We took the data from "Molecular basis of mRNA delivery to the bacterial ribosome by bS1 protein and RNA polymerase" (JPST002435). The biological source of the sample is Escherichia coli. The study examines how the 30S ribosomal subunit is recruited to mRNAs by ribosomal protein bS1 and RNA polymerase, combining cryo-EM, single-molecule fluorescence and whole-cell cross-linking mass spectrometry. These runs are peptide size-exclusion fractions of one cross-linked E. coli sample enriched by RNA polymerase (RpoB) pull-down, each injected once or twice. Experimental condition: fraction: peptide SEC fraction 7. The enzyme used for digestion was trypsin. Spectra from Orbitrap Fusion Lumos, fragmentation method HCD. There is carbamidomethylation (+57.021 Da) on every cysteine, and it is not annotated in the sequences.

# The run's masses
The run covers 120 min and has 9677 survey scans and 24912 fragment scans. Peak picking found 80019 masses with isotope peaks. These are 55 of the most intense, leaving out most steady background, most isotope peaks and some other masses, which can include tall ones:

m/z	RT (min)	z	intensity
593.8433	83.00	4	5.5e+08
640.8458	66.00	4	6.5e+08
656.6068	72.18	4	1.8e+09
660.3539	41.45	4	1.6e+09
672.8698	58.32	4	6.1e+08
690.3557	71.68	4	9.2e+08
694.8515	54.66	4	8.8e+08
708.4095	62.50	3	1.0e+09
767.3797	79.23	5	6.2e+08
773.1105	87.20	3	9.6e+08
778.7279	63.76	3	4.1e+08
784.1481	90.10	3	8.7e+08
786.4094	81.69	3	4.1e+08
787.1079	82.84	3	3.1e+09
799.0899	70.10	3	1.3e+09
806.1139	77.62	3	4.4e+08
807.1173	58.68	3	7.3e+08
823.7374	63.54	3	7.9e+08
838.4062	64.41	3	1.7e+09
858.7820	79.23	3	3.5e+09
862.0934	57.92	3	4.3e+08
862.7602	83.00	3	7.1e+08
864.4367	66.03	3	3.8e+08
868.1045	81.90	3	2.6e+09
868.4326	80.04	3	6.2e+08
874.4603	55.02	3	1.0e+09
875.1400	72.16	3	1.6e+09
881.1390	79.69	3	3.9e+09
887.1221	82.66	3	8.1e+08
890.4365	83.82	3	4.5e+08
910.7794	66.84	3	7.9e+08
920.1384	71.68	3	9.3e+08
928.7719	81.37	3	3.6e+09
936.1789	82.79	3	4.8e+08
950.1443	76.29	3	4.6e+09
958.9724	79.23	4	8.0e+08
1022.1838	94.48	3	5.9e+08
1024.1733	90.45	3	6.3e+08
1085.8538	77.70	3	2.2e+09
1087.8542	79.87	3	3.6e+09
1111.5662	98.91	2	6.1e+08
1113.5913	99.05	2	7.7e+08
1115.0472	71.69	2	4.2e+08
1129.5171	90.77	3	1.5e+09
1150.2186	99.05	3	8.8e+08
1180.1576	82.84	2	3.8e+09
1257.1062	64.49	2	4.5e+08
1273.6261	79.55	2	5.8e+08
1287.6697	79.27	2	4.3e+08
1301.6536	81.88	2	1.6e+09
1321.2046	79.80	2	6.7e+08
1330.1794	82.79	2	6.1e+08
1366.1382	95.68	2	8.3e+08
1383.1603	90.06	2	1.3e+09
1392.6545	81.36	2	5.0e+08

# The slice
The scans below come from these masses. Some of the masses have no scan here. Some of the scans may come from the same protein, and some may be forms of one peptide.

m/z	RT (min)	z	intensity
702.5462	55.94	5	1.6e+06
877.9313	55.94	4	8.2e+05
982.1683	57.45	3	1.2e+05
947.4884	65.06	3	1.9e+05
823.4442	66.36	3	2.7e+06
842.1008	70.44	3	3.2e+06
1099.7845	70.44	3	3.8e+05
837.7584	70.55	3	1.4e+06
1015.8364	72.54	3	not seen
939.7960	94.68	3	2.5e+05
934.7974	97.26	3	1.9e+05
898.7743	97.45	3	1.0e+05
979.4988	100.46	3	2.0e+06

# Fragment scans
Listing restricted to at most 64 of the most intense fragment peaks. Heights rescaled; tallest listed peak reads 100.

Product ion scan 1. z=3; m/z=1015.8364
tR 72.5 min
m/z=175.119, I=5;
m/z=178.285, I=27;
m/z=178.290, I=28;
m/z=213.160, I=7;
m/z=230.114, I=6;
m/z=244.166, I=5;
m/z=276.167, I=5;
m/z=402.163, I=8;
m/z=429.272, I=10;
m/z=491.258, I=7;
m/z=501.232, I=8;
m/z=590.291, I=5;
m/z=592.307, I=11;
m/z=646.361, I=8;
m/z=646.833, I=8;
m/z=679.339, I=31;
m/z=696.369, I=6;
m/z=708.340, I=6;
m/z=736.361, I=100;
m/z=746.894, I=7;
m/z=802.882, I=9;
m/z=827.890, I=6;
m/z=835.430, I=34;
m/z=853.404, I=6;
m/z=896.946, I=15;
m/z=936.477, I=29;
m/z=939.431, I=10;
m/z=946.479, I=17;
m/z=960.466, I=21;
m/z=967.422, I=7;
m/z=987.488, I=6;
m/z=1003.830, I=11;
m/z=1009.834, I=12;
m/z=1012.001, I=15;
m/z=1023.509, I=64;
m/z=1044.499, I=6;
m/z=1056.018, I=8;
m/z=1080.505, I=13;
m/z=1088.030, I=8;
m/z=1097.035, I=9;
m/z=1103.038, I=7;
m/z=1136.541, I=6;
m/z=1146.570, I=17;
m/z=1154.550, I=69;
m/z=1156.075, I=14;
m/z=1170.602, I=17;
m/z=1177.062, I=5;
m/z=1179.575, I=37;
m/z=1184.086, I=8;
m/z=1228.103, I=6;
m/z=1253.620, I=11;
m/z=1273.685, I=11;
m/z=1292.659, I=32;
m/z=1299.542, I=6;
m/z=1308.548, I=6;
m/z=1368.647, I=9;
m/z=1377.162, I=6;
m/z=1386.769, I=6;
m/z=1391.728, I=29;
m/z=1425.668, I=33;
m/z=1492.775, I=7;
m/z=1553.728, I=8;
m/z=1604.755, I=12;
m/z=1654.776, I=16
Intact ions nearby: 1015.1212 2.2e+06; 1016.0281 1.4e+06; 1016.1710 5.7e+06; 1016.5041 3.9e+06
Likeliest peptide: DKGYLMSGDLVIVTQGDVMSTVGSTNTTR
ID confidence: 0.99
From: Pyruvate kinase II (pykA, P21599)
Marked peaks: y1 (175.119) | LV internal (213.160) | TQ internal (230.114) | y2 (276.167) | TQGD internal (402.163) | y4 (491.258) | b11 2+ (590.291) | y5 (592.307) | b12 2+ (646.833) | y6 (679.339) | b13 2+ (696.369) | b6 (708.340) | y7 (736.361) | b14 2+ (746.894) | y16 2+ (827.890) | y8 (835.430) | b17 2+ (896.946) | y9 (936.477) | a9 (939.431) | b18 2+ (946.479) | b9 (967.422) | parent-H2O 3+ (1009.834) | b19 2+ (1012.001) | y10 (1023.509) | b10 (1080.505) | b21-H2O 2+ (1097.035) | y11-H2O (1136.541) | b22-H2O 2+ (1146.570) | y11 (1154.550) | b11 (1179.575) | b23 2+ (1184.086) | y12 (1253.620) | b12 (1292.659) | y13 (1368.647) | b27-NH3 2+ (1377.162) | b13 (1391.728) | y14 (1425.668) | b14 (1492.775) | y15 (1553.728) | y16 (1654.776)

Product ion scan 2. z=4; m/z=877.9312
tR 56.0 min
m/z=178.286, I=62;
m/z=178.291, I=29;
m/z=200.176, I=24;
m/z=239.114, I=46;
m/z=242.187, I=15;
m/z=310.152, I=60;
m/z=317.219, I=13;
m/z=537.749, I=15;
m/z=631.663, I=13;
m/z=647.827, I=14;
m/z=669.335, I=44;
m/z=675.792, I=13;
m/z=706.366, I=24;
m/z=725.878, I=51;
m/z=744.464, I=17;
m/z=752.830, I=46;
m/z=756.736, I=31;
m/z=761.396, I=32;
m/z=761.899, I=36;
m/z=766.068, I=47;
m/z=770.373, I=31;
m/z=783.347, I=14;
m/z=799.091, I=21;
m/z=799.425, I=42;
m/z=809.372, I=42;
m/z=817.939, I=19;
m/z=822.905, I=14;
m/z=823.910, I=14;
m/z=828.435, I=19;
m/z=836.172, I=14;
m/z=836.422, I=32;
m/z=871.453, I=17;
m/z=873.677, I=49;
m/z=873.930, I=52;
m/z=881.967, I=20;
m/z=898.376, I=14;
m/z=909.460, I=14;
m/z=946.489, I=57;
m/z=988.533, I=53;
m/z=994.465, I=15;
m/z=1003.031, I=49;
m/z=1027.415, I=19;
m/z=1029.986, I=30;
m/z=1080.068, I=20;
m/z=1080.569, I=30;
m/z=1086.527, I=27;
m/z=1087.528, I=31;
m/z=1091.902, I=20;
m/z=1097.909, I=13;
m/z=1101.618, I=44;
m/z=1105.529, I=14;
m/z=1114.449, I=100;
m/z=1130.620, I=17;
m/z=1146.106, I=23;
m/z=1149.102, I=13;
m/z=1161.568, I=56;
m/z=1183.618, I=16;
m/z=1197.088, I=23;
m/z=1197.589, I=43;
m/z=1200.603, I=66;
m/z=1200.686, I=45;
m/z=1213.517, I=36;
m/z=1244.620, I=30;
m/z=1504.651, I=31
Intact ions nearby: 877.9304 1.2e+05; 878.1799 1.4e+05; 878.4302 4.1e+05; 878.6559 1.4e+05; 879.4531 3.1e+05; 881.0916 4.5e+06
Likeliest peptide: AYTTLRDELHHLALQELPGHVSEDCFTAER
ID confidence: 0.90
From: Bifunctional glutamine synthetase adenylyltransferase/adenylyl-removing enzyme (glnE, P30870)
Marked peaks: b11 2+ (669.335) | y11 2+ (675.792) | b12 2+ (725.878) | y13 2+ (752.830) | b13 2+ (761.396) | b13 2+ isotope (761.899) | b20 3+ (766.068) | y20 3+ (770.373) | y6 (783.347) | b21 3+ (799.091) | b21 3+ isotope (799.425) | y14 2+ (809.372) | b14 2+ (817.939) | parent-NH3 4+ (873.677) | parent-NH3 4+ isotope (873.930) | b15 2+ (881.967) | y7 (898.376) | b24 3+ (909.460) | b16 2+ (946.489) | y17 2+ (994.465) | b17 2+ (1003.031) | y8 (1027.415) | y18 2+ (1029.986) | b19 2+ (1080.068) | b19 2+ isotope (1080.569) | y19 2+ (1086.527) | y9 (1114.449) | b10 (1200.603) | y10 (1213.517) | y13 (1504.651)

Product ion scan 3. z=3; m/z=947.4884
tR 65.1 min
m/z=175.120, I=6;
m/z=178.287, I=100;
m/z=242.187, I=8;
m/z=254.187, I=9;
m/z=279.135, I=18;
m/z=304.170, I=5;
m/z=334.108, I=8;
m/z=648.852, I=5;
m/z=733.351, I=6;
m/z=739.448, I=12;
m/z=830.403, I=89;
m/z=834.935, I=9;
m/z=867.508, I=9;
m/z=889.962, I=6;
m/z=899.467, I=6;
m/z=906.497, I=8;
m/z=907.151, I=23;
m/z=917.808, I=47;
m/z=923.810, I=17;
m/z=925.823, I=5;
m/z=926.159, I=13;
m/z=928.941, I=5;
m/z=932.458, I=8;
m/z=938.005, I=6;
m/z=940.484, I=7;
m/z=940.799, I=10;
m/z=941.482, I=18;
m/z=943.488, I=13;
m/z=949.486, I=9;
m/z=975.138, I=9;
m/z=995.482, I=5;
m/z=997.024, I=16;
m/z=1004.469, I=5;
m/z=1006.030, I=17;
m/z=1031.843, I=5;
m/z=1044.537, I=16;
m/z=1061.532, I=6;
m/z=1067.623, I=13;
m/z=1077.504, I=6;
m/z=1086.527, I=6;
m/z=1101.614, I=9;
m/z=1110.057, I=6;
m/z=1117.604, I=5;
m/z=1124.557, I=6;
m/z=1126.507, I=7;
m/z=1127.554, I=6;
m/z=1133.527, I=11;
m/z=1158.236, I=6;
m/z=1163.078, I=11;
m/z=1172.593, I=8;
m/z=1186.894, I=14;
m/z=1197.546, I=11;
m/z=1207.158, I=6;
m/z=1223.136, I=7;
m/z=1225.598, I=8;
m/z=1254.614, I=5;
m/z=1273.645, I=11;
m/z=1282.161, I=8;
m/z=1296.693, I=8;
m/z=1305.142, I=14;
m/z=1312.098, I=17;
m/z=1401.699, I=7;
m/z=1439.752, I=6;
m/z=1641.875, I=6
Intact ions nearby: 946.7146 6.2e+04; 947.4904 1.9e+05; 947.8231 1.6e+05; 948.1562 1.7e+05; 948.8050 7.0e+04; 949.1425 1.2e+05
Likeliest peptide: RLENLLQSINDE[Methyl]QTQTLPSDELNR
ID confidence: 0.90
From: Bifunctional glutamine synthetase adenylyltransferase/adenylyl-removing enzyme (glnE, P30870)
Marked peaks: y1 (175.120) | b11 2+ (648.852) | y6 (733.351) | b6 (739.448) | y7 (830.403) | b14 2+ (834.935) | b7 (867.508) | b15-H2O 2+ (889.962) | b16-H2O 2+ (940.484) | parent-H2O 3+ (941.482) | y8 (943.488) | b16 2+ (949.486) | b17-H2O 2+ (997.024) | b17 2+ (1006.030) | y9 (1044.537) | b9 (1067.623) | y10 (1172.593) | y11 (1273.645) | b11 (1296.693) | y12 (1401.699) | b12 (1439.752)

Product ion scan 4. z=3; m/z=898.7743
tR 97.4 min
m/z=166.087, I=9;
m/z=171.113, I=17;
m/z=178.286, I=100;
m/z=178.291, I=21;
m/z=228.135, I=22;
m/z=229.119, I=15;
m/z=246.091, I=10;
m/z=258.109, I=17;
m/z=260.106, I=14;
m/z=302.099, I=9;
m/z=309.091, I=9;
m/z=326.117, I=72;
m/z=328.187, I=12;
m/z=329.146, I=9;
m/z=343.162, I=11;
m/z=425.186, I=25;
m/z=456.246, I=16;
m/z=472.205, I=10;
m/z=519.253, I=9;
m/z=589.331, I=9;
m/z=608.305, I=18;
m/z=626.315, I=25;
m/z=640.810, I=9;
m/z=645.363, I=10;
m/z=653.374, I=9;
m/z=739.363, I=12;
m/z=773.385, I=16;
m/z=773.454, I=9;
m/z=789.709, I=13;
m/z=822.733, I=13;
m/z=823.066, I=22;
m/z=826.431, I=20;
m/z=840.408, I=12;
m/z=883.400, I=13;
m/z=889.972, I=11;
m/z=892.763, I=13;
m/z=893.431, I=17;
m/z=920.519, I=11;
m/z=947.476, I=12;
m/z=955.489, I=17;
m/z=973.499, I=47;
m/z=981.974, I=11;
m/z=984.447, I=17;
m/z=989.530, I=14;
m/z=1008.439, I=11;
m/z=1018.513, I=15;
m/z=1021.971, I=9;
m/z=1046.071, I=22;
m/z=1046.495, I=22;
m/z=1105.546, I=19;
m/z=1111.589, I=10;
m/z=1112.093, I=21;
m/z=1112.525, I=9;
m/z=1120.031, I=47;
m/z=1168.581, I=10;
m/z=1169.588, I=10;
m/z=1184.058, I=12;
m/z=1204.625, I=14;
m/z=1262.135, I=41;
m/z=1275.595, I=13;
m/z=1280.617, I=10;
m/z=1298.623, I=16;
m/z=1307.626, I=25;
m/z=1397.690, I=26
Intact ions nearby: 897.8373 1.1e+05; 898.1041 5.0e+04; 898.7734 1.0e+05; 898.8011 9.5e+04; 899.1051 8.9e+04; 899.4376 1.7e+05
Likeliest peptide: no peptide assigned

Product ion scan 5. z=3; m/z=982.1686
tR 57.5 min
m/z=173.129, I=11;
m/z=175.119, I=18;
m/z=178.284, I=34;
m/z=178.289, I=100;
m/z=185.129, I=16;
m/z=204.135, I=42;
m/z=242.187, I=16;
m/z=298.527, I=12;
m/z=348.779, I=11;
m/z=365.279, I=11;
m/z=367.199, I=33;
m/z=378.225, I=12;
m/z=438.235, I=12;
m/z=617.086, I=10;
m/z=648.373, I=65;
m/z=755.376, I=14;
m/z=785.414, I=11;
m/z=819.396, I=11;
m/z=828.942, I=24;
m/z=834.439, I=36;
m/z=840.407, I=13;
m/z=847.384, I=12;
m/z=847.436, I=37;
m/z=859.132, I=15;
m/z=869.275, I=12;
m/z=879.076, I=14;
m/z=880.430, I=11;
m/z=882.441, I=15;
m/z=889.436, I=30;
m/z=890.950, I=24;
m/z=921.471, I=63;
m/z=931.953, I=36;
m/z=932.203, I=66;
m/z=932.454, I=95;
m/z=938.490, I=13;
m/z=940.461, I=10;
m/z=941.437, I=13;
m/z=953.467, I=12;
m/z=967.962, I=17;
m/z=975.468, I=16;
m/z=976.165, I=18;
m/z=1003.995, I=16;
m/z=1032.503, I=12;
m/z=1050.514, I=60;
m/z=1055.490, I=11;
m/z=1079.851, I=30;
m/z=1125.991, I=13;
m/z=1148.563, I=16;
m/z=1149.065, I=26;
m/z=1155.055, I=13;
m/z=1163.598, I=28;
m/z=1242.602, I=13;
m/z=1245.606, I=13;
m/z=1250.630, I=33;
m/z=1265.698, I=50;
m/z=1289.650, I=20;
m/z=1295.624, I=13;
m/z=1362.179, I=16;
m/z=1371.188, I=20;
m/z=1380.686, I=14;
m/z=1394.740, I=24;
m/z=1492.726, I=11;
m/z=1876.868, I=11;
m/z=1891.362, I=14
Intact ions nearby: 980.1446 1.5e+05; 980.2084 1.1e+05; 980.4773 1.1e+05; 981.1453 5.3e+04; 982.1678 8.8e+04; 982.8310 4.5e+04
Likeliest peptide: AIIGVM[Oxidation]VESHLVEGNQSLESGEPLAYGK with an M+1 precursor
ID confidence: 0.98
From: Phospho-2-dehydro-3-deoxyheptonate aldolase, Phe-sensitive (aroG, P0AB92)
Marked peaks: b2 (185.129) | y2 (204.135) | y3 (367.199) | y4 (438.235) | y6 (648.373) | y8 (834.439) | b16 2+ (847.436) | y17-H2O 2+ (880.430) | b17-NH3 2+ (882.441) | y17 2+ (889.436) | b17 2+ (890.950) | y9 (921.471) | b18-H2O 2+ (938.490) | parent-NH3 3+ (976.165) | y10-H2O (1032.503) | y10 (1050.514) | b22 2+ (1148.563) | b22 2+ isotope (1149.065) | y11 (1163.598) | y23 2+ (1245.606) | y12 (1250.630) | b12 (1265.698) | b26-NH3 2+ (1362.179) | y26-H2O 2+ (1371.188) | b13 (1394.740) | y14 (1492.726)

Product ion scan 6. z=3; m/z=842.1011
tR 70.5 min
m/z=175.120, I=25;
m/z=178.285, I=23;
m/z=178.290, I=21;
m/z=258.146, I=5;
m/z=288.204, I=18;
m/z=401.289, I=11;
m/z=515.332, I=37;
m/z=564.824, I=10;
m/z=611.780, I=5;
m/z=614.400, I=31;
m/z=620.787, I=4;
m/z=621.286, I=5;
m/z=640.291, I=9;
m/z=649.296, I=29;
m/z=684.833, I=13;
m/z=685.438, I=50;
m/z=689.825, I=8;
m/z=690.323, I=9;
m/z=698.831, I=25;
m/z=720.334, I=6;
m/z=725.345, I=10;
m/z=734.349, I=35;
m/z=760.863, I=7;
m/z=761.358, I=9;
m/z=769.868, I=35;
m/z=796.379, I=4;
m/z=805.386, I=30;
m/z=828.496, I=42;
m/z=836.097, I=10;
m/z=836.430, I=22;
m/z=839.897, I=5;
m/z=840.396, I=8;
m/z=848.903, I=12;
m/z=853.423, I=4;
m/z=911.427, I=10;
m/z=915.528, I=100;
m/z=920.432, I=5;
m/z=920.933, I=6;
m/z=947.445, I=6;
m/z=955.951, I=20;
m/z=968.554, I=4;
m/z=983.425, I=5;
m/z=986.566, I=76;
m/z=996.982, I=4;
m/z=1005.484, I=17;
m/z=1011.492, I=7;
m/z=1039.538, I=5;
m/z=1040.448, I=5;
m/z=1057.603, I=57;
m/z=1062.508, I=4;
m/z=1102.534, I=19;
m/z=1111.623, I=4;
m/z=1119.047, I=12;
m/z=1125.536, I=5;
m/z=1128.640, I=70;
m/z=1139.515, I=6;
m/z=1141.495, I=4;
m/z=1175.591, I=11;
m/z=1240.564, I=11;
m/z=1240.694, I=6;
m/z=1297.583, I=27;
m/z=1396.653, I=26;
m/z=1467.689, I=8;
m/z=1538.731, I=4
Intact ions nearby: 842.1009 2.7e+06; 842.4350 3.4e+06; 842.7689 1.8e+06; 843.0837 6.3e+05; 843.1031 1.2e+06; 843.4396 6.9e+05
Likeliest peptide: GVTPVHFDSANDGVAAASE[Methyl]AVNLLR
ID confidence: 0.90
From: Pyruvate kinase II (pykA, P21599)
Marked peaks: y1 (175.120) | b3 (258.146) | y2 (288.204) | y3 (401.289) | y4 (515.332) | y11 2+ (564.824) | b12-H2O 2+ (611.780) | y5 (614.400) | b12 2+ (620.787) | b12 2+ isotope (621.286) | b13-H2O 2+ (640.291) | b13 2+ (649.296) | y6 (685.438) | b14-H2O 2+ (689.825) | b14-NH3 2+ (690.323) | b14 2+ (698.831) | b15-H2O 2+ (725.345) | b15 2+ (734.349) | b16-H2O 2+ (760.863) | b16-NH3 2+ (761.358) | b16 2+ (769.868) | b17-H2O 2+ (796.379) | b17 2+ (805.386) | y7 (828.496) | parent-H2O 3+ (836.097) | parent-H2O 3+ isotope (836.430) | b18-H2O 2+ (839.897) | b18-NH3 2+ (840.396) | b18 2+ (848.903) | b8 (853.423) | b19-H2O 2+ (911.427) | y8 (915.528) | b19 2+ (920.432) | b19 2+ isotope (920.933) | b20-NH3 2+ (947.445) | b20 2+ (955.951) | y9-H2O (968.554) | y9 (986.566) | b21 2+ (1005.484) | b10 (1011.492) | y10 (1057.603) | b22 2+ (1062.508) | y11-NH3 (1111.623) | b23 2+ (1119.047) | b11 (1125.536) | y11 (1128.640) | b24 2+ (1175.591) | b12 (1240.564) | b13 (1297.583) | b14 (1396.653) | b15 (1467.689) | b16 (1538.731)

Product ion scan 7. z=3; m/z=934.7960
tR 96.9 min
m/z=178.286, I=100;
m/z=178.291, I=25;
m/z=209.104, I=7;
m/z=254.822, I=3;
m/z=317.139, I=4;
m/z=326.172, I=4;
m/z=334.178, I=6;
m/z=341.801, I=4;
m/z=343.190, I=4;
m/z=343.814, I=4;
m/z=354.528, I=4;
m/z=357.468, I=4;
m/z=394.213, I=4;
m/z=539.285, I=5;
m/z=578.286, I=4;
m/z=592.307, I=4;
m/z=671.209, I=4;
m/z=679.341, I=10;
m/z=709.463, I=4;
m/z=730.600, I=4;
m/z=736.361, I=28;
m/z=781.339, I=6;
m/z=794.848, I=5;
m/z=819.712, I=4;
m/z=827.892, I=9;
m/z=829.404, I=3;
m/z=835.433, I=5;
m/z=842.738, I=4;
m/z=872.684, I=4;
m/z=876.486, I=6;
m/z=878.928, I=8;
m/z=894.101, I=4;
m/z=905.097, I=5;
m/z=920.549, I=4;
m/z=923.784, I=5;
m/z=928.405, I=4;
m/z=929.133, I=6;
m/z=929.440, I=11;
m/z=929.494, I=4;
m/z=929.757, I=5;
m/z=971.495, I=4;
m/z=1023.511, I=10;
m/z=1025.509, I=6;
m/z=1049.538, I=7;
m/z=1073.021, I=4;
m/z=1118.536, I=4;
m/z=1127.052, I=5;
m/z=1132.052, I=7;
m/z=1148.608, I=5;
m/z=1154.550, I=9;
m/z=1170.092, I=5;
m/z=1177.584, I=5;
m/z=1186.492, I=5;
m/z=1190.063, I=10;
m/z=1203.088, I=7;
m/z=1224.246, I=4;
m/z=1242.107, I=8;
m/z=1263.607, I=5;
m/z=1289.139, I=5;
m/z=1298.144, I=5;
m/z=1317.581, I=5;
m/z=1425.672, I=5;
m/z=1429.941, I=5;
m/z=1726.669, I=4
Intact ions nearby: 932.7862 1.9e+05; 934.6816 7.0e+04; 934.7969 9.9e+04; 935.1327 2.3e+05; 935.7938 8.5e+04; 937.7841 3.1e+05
Against scan 1, the neutral mass is about 243.12 Da lighter. The peaks in common include that scan's y5, y6, y7, y8, y10, y11, y14 and y16 2+. Shifted by that mass: scan 1's b12 to 1049.538 (b10 here), b13 to 1148.608 (b11 here).
Likeliest peptide: GYLMSGDLVIVTQGDVMSTVGSTNTTR
ID confidence: 0.90
From: Pyruvate kinase II (pykA, P21599)
Marked peaks: b3 (334.178) | y5 (592.307) | y6 (679.341) | y7 (736.361) | y16 2+ (827.892) | y8 (835.433) | y10 (1023.511) | b10 (1049.538) | b11 (1148.608) | y11 (1154.550) | y14 (1425.672)

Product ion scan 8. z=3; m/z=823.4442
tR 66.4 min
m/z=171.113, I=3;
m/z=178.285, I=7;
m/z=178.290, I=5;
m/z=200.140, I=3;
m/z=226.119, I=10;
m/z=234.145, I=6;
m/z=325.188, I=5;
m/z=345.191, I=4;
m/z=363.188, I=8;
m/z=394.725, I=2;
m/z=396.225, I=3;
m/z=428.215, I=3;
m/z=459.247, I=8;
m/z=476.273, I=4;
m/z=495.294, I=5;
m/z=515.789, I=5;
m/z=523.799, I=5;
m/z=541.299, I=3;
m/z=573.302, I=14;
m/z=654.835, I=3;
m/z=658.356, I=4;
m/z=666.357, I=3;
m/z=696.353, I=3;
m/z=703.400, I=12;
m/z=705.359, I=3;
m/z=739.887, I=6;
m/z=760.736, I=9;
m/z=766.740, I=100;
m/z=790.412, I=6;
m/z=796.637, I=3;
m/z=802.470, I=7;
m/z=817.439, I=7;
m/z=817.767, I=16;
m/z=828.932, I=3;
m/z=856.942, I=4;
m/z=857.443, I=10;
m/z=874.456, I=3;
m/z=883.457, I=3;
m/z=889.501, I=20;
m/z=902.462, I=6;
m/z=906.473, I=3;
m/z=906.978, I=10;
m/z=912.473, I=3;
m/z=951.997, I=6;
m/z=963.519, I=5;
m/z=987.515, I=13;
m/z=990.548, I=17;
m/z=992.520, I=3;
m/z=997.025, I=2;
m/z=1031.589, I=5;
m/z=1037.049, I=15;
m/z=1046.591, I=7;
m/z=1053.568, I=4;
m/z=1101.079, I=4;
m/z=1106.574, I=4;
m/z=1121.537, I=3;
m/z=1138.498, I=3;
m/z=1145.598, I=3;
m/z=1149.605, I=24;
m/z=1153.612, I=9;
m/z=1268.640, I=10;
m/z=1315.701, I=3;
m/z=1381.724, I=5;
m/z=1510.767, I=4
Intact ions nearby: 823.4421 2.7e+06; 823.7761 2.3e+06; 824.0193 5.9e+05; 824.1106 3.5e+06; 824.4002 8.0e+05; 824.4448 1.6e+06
Likeliest peptide: GLPQVAVGHVELDYTSVNLIESK
ID confidence: 0.99
From: NADPH-dependent 7-cyano-7-deazaguanine reductase (queF, Q8X6S9)
Marked peaks: b2 (171.113) | PQ internal (226.119) | y2 (234.145) | PQV internal (325.188) | y3 (363.188) | b4 (396.225) | y4-NH3 (459.247) | y4 (476.273) | b5 (495.294) | b13 2+ (658.356) | y6 (703.400) | b14 2+ (739.887) | y21 3+ (766.740) | b15 2+ (790.412) | y7 (802.470) | parent-H2O 3+ (817.439) | parent-NH3 3+ (817.767) | b17-H2O 2+ (874.456) | b17 2+ (883.457) | y8 (889.501) | y16 2+ (902.462) | y17 2+ (951.997) | y18 2+ (987.515) | y9 (990.548) | b19 2+ (997.025) | y19 2+ (1037.049) | b20 2+ (1053.568) | y20 2+ (1101.079) | y21 2+ (1149.605) | y10 (1153.612) | y11 (1268.640) | b13 (1315.701) | y12 (1381.724) | y13 (1510.767)

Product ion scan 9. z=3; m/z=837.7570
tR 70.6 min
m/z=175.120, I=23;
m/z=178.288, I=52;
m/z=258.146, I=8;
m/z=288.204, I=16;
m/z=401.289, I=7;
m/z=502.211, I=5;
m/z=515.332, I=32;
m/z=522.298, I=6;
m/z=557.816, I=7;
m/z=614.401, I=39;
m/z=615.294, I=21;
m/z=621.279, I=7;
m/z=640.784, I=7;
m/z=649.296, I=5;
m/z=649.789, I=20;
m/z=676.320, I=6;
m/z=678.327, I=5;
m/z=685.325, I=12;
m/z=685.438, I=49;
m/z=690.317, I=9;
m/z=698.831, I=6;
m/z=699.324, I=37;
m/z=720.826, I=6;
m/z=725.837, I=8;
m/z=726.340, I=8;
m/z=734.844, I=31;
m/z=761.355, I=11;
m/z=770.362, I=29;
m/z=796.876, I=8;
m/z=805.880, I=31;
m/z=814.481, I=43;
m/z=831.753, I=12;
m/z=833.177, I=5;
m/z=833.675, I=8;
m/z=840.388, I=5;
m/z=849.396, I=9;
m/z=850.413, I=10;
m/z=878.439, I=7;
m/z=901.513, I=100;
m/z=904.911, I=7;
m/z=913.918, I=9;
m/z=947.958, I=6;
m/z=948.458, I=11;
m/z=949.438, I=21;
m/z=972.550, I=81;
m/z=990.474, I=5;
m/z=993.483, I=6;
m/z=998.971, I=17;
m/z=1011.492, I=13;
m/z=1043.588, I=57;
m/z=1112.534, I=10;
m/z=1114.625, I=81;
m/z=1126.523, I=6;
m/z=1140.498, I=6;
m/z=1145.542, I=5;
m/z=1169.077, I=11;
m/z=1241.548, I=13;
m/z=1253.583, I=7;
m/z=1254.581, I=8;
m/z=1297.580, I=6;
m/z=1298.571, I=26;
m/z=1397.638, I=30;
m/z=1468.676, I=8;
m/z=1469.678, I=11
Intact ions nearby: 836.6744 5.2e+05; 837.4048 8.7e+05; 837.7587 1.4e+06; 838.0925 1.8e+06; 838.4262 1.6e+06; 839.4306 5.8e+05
Relative to scan 6, this peptide measures about 13.03 Da lighter. The peaks in common include scan 6's b3, b10, y1, y2, y3, y4, y5 and y6. Moved by the same mass, divided by the ion's charge: scan 6's b19 2+ to 913.918, b20 2+ to 949.438, b21 2+ to 998.971, b23 2+ to 1112.534, b24 2+ to 1169.077.
Likeliest peptide: GVTPVHFDSAN[Deamidated]DGVAAASEAVNLLR
ID confidence: 0.99
From: Pyruvate kinase II (pykA, P21599)
Marked peaks: y1 (175.120) | b3 (258.146) | y2 (288.204) | y3 (401.289) | y4 (515.332) | y10 2+ (522.298) | y11 2+ (557.816) | y5 (614.401) | b12 2+ (621.279) | b13-H2O 2+ (640.784) | b13 2+ (649.789) | y6 (685.438) | b14-H2O 2+ (690.317) | b14 2+ (699.324) | b15-H2O 2+ (725.837) | b15-H2O 2+ isotope (726.340) | b15 2+ (734.844) | b16-H2O 2+ (761.355) | b16 2+ (770.362) | b17-H2O 2+ (796.876) | b17 2+ (805.880) | y7 (814.481) | parent-H2O 3+ (831.753) | b18-H2O 2+ (840.388) | b18 2+ (849.396) | y18-H2O 2+ (878.439) | y8 (901.513) | b19-H2O 2+ (904.911) | b19 2+ (913.918) | b20 2+ (949.438) | y9 (972.550) | b10-H2O (993.483) | b21 2+ (998.971) | b10 (1011.492) | y10 (1043.588) | b23 2+ (1112.534) | y11 (1114.625) | b11 (1126.523) | b24 2+ (1169.077) | b12 (1241.548) | b13 (1298.571) | b14 (1397.638) | b15 (1468.676) | b15 isotope (1469.678)

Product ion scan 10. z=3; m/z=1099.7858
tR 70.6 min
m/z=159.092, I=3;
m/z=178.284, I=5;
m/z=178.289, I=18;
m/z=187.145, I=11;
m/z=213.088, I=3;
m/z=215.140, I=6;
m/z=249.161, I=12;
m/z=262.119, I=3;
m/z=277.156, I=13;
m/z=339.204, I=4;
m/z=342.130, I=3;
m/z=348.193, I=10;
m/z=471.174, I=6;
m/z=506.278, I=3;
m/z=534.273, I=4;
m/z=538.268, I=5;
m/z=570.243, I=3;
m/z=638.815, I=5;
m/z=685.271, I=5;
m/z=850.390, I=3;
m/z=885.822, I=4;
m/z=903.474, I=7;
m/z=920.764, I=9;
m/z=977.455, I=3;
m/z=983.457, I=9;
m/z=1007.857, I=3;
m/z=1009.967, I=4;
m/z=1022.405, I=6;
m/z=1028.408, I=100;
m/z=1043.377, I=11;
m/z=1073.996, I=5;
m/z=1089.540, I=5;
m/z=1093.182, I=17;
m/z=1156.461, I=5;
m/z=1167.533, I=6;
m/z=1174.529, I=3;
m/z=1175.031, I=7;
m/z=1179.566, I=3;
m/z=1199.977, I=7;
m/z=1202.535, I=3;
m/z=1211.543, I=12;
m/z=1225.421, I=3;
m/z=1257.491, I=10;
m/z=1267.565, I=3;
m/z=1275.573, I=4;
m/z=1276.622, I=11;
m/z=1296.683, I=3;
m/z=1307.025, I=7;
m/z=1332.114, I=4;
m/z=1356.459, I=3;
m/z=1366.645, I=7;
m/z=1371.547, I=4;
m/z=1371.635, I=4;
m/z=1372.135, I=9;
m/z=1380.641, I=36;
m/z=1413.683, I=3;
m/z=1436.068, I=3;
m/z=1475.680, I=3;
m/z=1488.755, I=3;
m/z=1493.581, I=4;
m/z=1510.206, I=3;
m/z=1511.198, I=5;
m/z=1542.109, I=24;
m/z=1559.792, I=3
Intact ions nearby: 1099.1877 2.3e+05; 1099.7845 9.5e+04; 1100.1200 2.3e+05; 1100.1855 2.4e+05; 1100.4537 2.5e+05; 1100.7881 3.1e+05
Likeliest peptide: TLPDEEVDSILAEDGEIDMHCDYCGNHY
ID confidence: 0.90
From: 33 kDa chaperonin (hslO, P0A6Y7)
Marked peaks: a2 (187.145) | b2 (215.140) | PDE internal (342.130) | PDEE internal (471.174) | PDEEV internal (570.243) | PDEEVD internal (685.271) | y14 2+ (885.822) | y16 2+ (1007.857) | y26 3+ (1028.408) | y17 2+ (1043.377) | y19 2+ (1156.461) | y20 2+ (1199.977) | y9 (1225.421) | y21 2+ (1257.491) | y22 2+ (1307.025) | y10 (1356.459) | y23 2+ (1371.547) | y24 2+ (1436.068) | y25 2+ (1493.581) | y26 2+ (1542.109)

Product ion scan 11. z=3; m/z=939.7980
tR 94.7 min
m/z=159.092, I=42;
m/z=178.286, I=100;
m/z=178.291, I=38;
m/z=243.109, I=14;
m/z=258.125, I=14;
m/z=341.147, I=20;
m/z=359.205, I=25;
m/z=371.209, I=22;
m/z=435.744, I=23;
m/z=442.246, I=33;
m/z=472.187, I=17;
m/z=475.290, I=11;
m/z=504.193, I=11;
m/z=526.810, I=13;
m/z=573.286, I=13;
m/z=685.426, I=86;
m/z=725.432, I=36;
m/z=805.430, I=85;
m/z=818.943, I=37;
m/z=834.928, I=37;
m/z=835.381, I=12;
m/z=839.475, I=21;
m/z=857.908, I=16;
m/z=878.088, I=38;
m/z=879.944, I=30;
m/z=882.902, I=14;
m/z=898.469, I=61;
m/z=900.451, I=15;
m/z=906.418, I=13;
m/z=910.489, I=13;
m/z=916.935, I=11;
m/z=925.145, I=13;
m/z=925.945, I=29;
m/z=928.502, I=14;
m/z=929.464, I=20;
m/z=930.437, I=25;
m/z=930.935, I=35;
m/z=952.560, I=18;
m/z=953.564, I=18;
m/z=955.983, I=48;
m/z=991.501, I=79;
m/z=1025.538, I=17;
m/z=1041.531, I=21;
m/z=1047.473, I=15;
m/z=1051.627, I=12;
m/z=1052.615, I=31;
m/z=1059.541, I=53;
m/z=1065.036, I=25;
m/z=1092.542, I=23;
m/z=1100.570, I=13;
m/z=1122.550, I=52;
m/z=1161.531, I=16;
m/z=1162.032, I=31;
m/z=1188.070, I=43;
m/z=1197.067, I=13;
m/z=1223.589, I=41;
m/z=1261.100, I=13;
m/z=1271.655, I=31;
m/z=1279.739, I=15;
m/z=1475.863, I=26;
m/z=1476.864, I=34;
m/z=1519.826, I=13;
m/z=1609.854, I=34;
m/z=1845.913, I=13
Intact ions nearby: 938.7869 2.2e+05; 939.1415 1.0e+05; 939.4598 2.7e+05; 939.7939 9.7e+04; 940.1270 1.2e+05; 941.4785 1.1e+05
Likeliest peptide: LAWAMDFADWPQLTGALTAHMTNVR with an M+1 precursor
ID confidence: 0.90
From: Bifunctional glutamine synthetase adenylyltransferase/adenylyl-removing enzyme (glnE, P30870)
Marked peaks: immonium W (159.092) | b3 (371.209) | b4 (442.246) | WAMD internal (504.193) | b5 (573.286) | y15 2+ (805.430) | b7 (835.381) | y23 3+ (878.088) | y16 2+ (898.469) | b8 (906.418) | y8 (929.464) | y17 2+ (955.983) | y18 2+ (991.501) | y19 2+ (1065.036) | y20 2+ (1122.550) | y21 2+ (1188.070) | y22 2+ (1223.589) | y12 (1271.655) | y15 (1609.854)

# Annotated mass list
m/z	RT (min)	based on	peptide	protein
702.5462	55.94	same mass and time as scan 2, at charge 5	AYTTLRDELHHLALQELPGHVSEDCFTAER	glnE
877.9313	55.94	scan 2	AYTTLRDELHHLALQELPGHVSEDCFTAER	glnE
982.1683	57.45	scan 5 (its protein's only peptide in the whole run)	AIIGVM[Oxidation]VESHLVEGNQSLESGEPLAYGK with an M+1 precursor	aroG (rests on one peptide)
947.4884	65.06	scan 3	RLENLLQSINDE[Methyl]QTQTLPSDELNR	glnE
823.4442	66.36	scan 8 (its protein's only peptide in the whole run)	GLPQVAVGHVELDYTSVNLIESK	queF (rests on one peptide)
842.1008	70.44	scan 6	GVTPVHFDSANDGVAAASE[Methyl]AVNLLR	pykA
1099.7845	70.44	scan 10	TLPDEEVDSILAEDGEIDMHCDYCGNHY	hslO
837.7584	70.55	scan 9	GVTPVHFDSAN[Deamidated]DGVAAASEAVNLLR	pykA
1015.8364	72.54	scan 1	DKGYLMSGDLVIVTQGDVMSTVGSTNTTR	pykA
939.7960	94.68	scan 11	LAWAMDFADWPQLTGALTAHMTNVR with an M+1 precursor	glnE
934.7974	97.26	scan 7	GYLMSGDLVIVTQGDVMSTVGSTNTTR	pykA
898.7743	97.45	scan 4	unassigned	-
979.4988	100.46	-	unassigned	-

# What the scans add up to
- Scans 1, 6, 7 and 9: 3 peptides of Pyruvate kinase II (pykA, P21599). These scans cover residues 422-475 of its 480 residues.
- Scans 2, 3 and 11: 3 peptides of Bifunctional glutamine synthetase adenylyltransferase/adenylyl-removing enzyme (glnE, P30870). These scans cover residues 379-402, 405-429 and 903-932 of its 946 residues.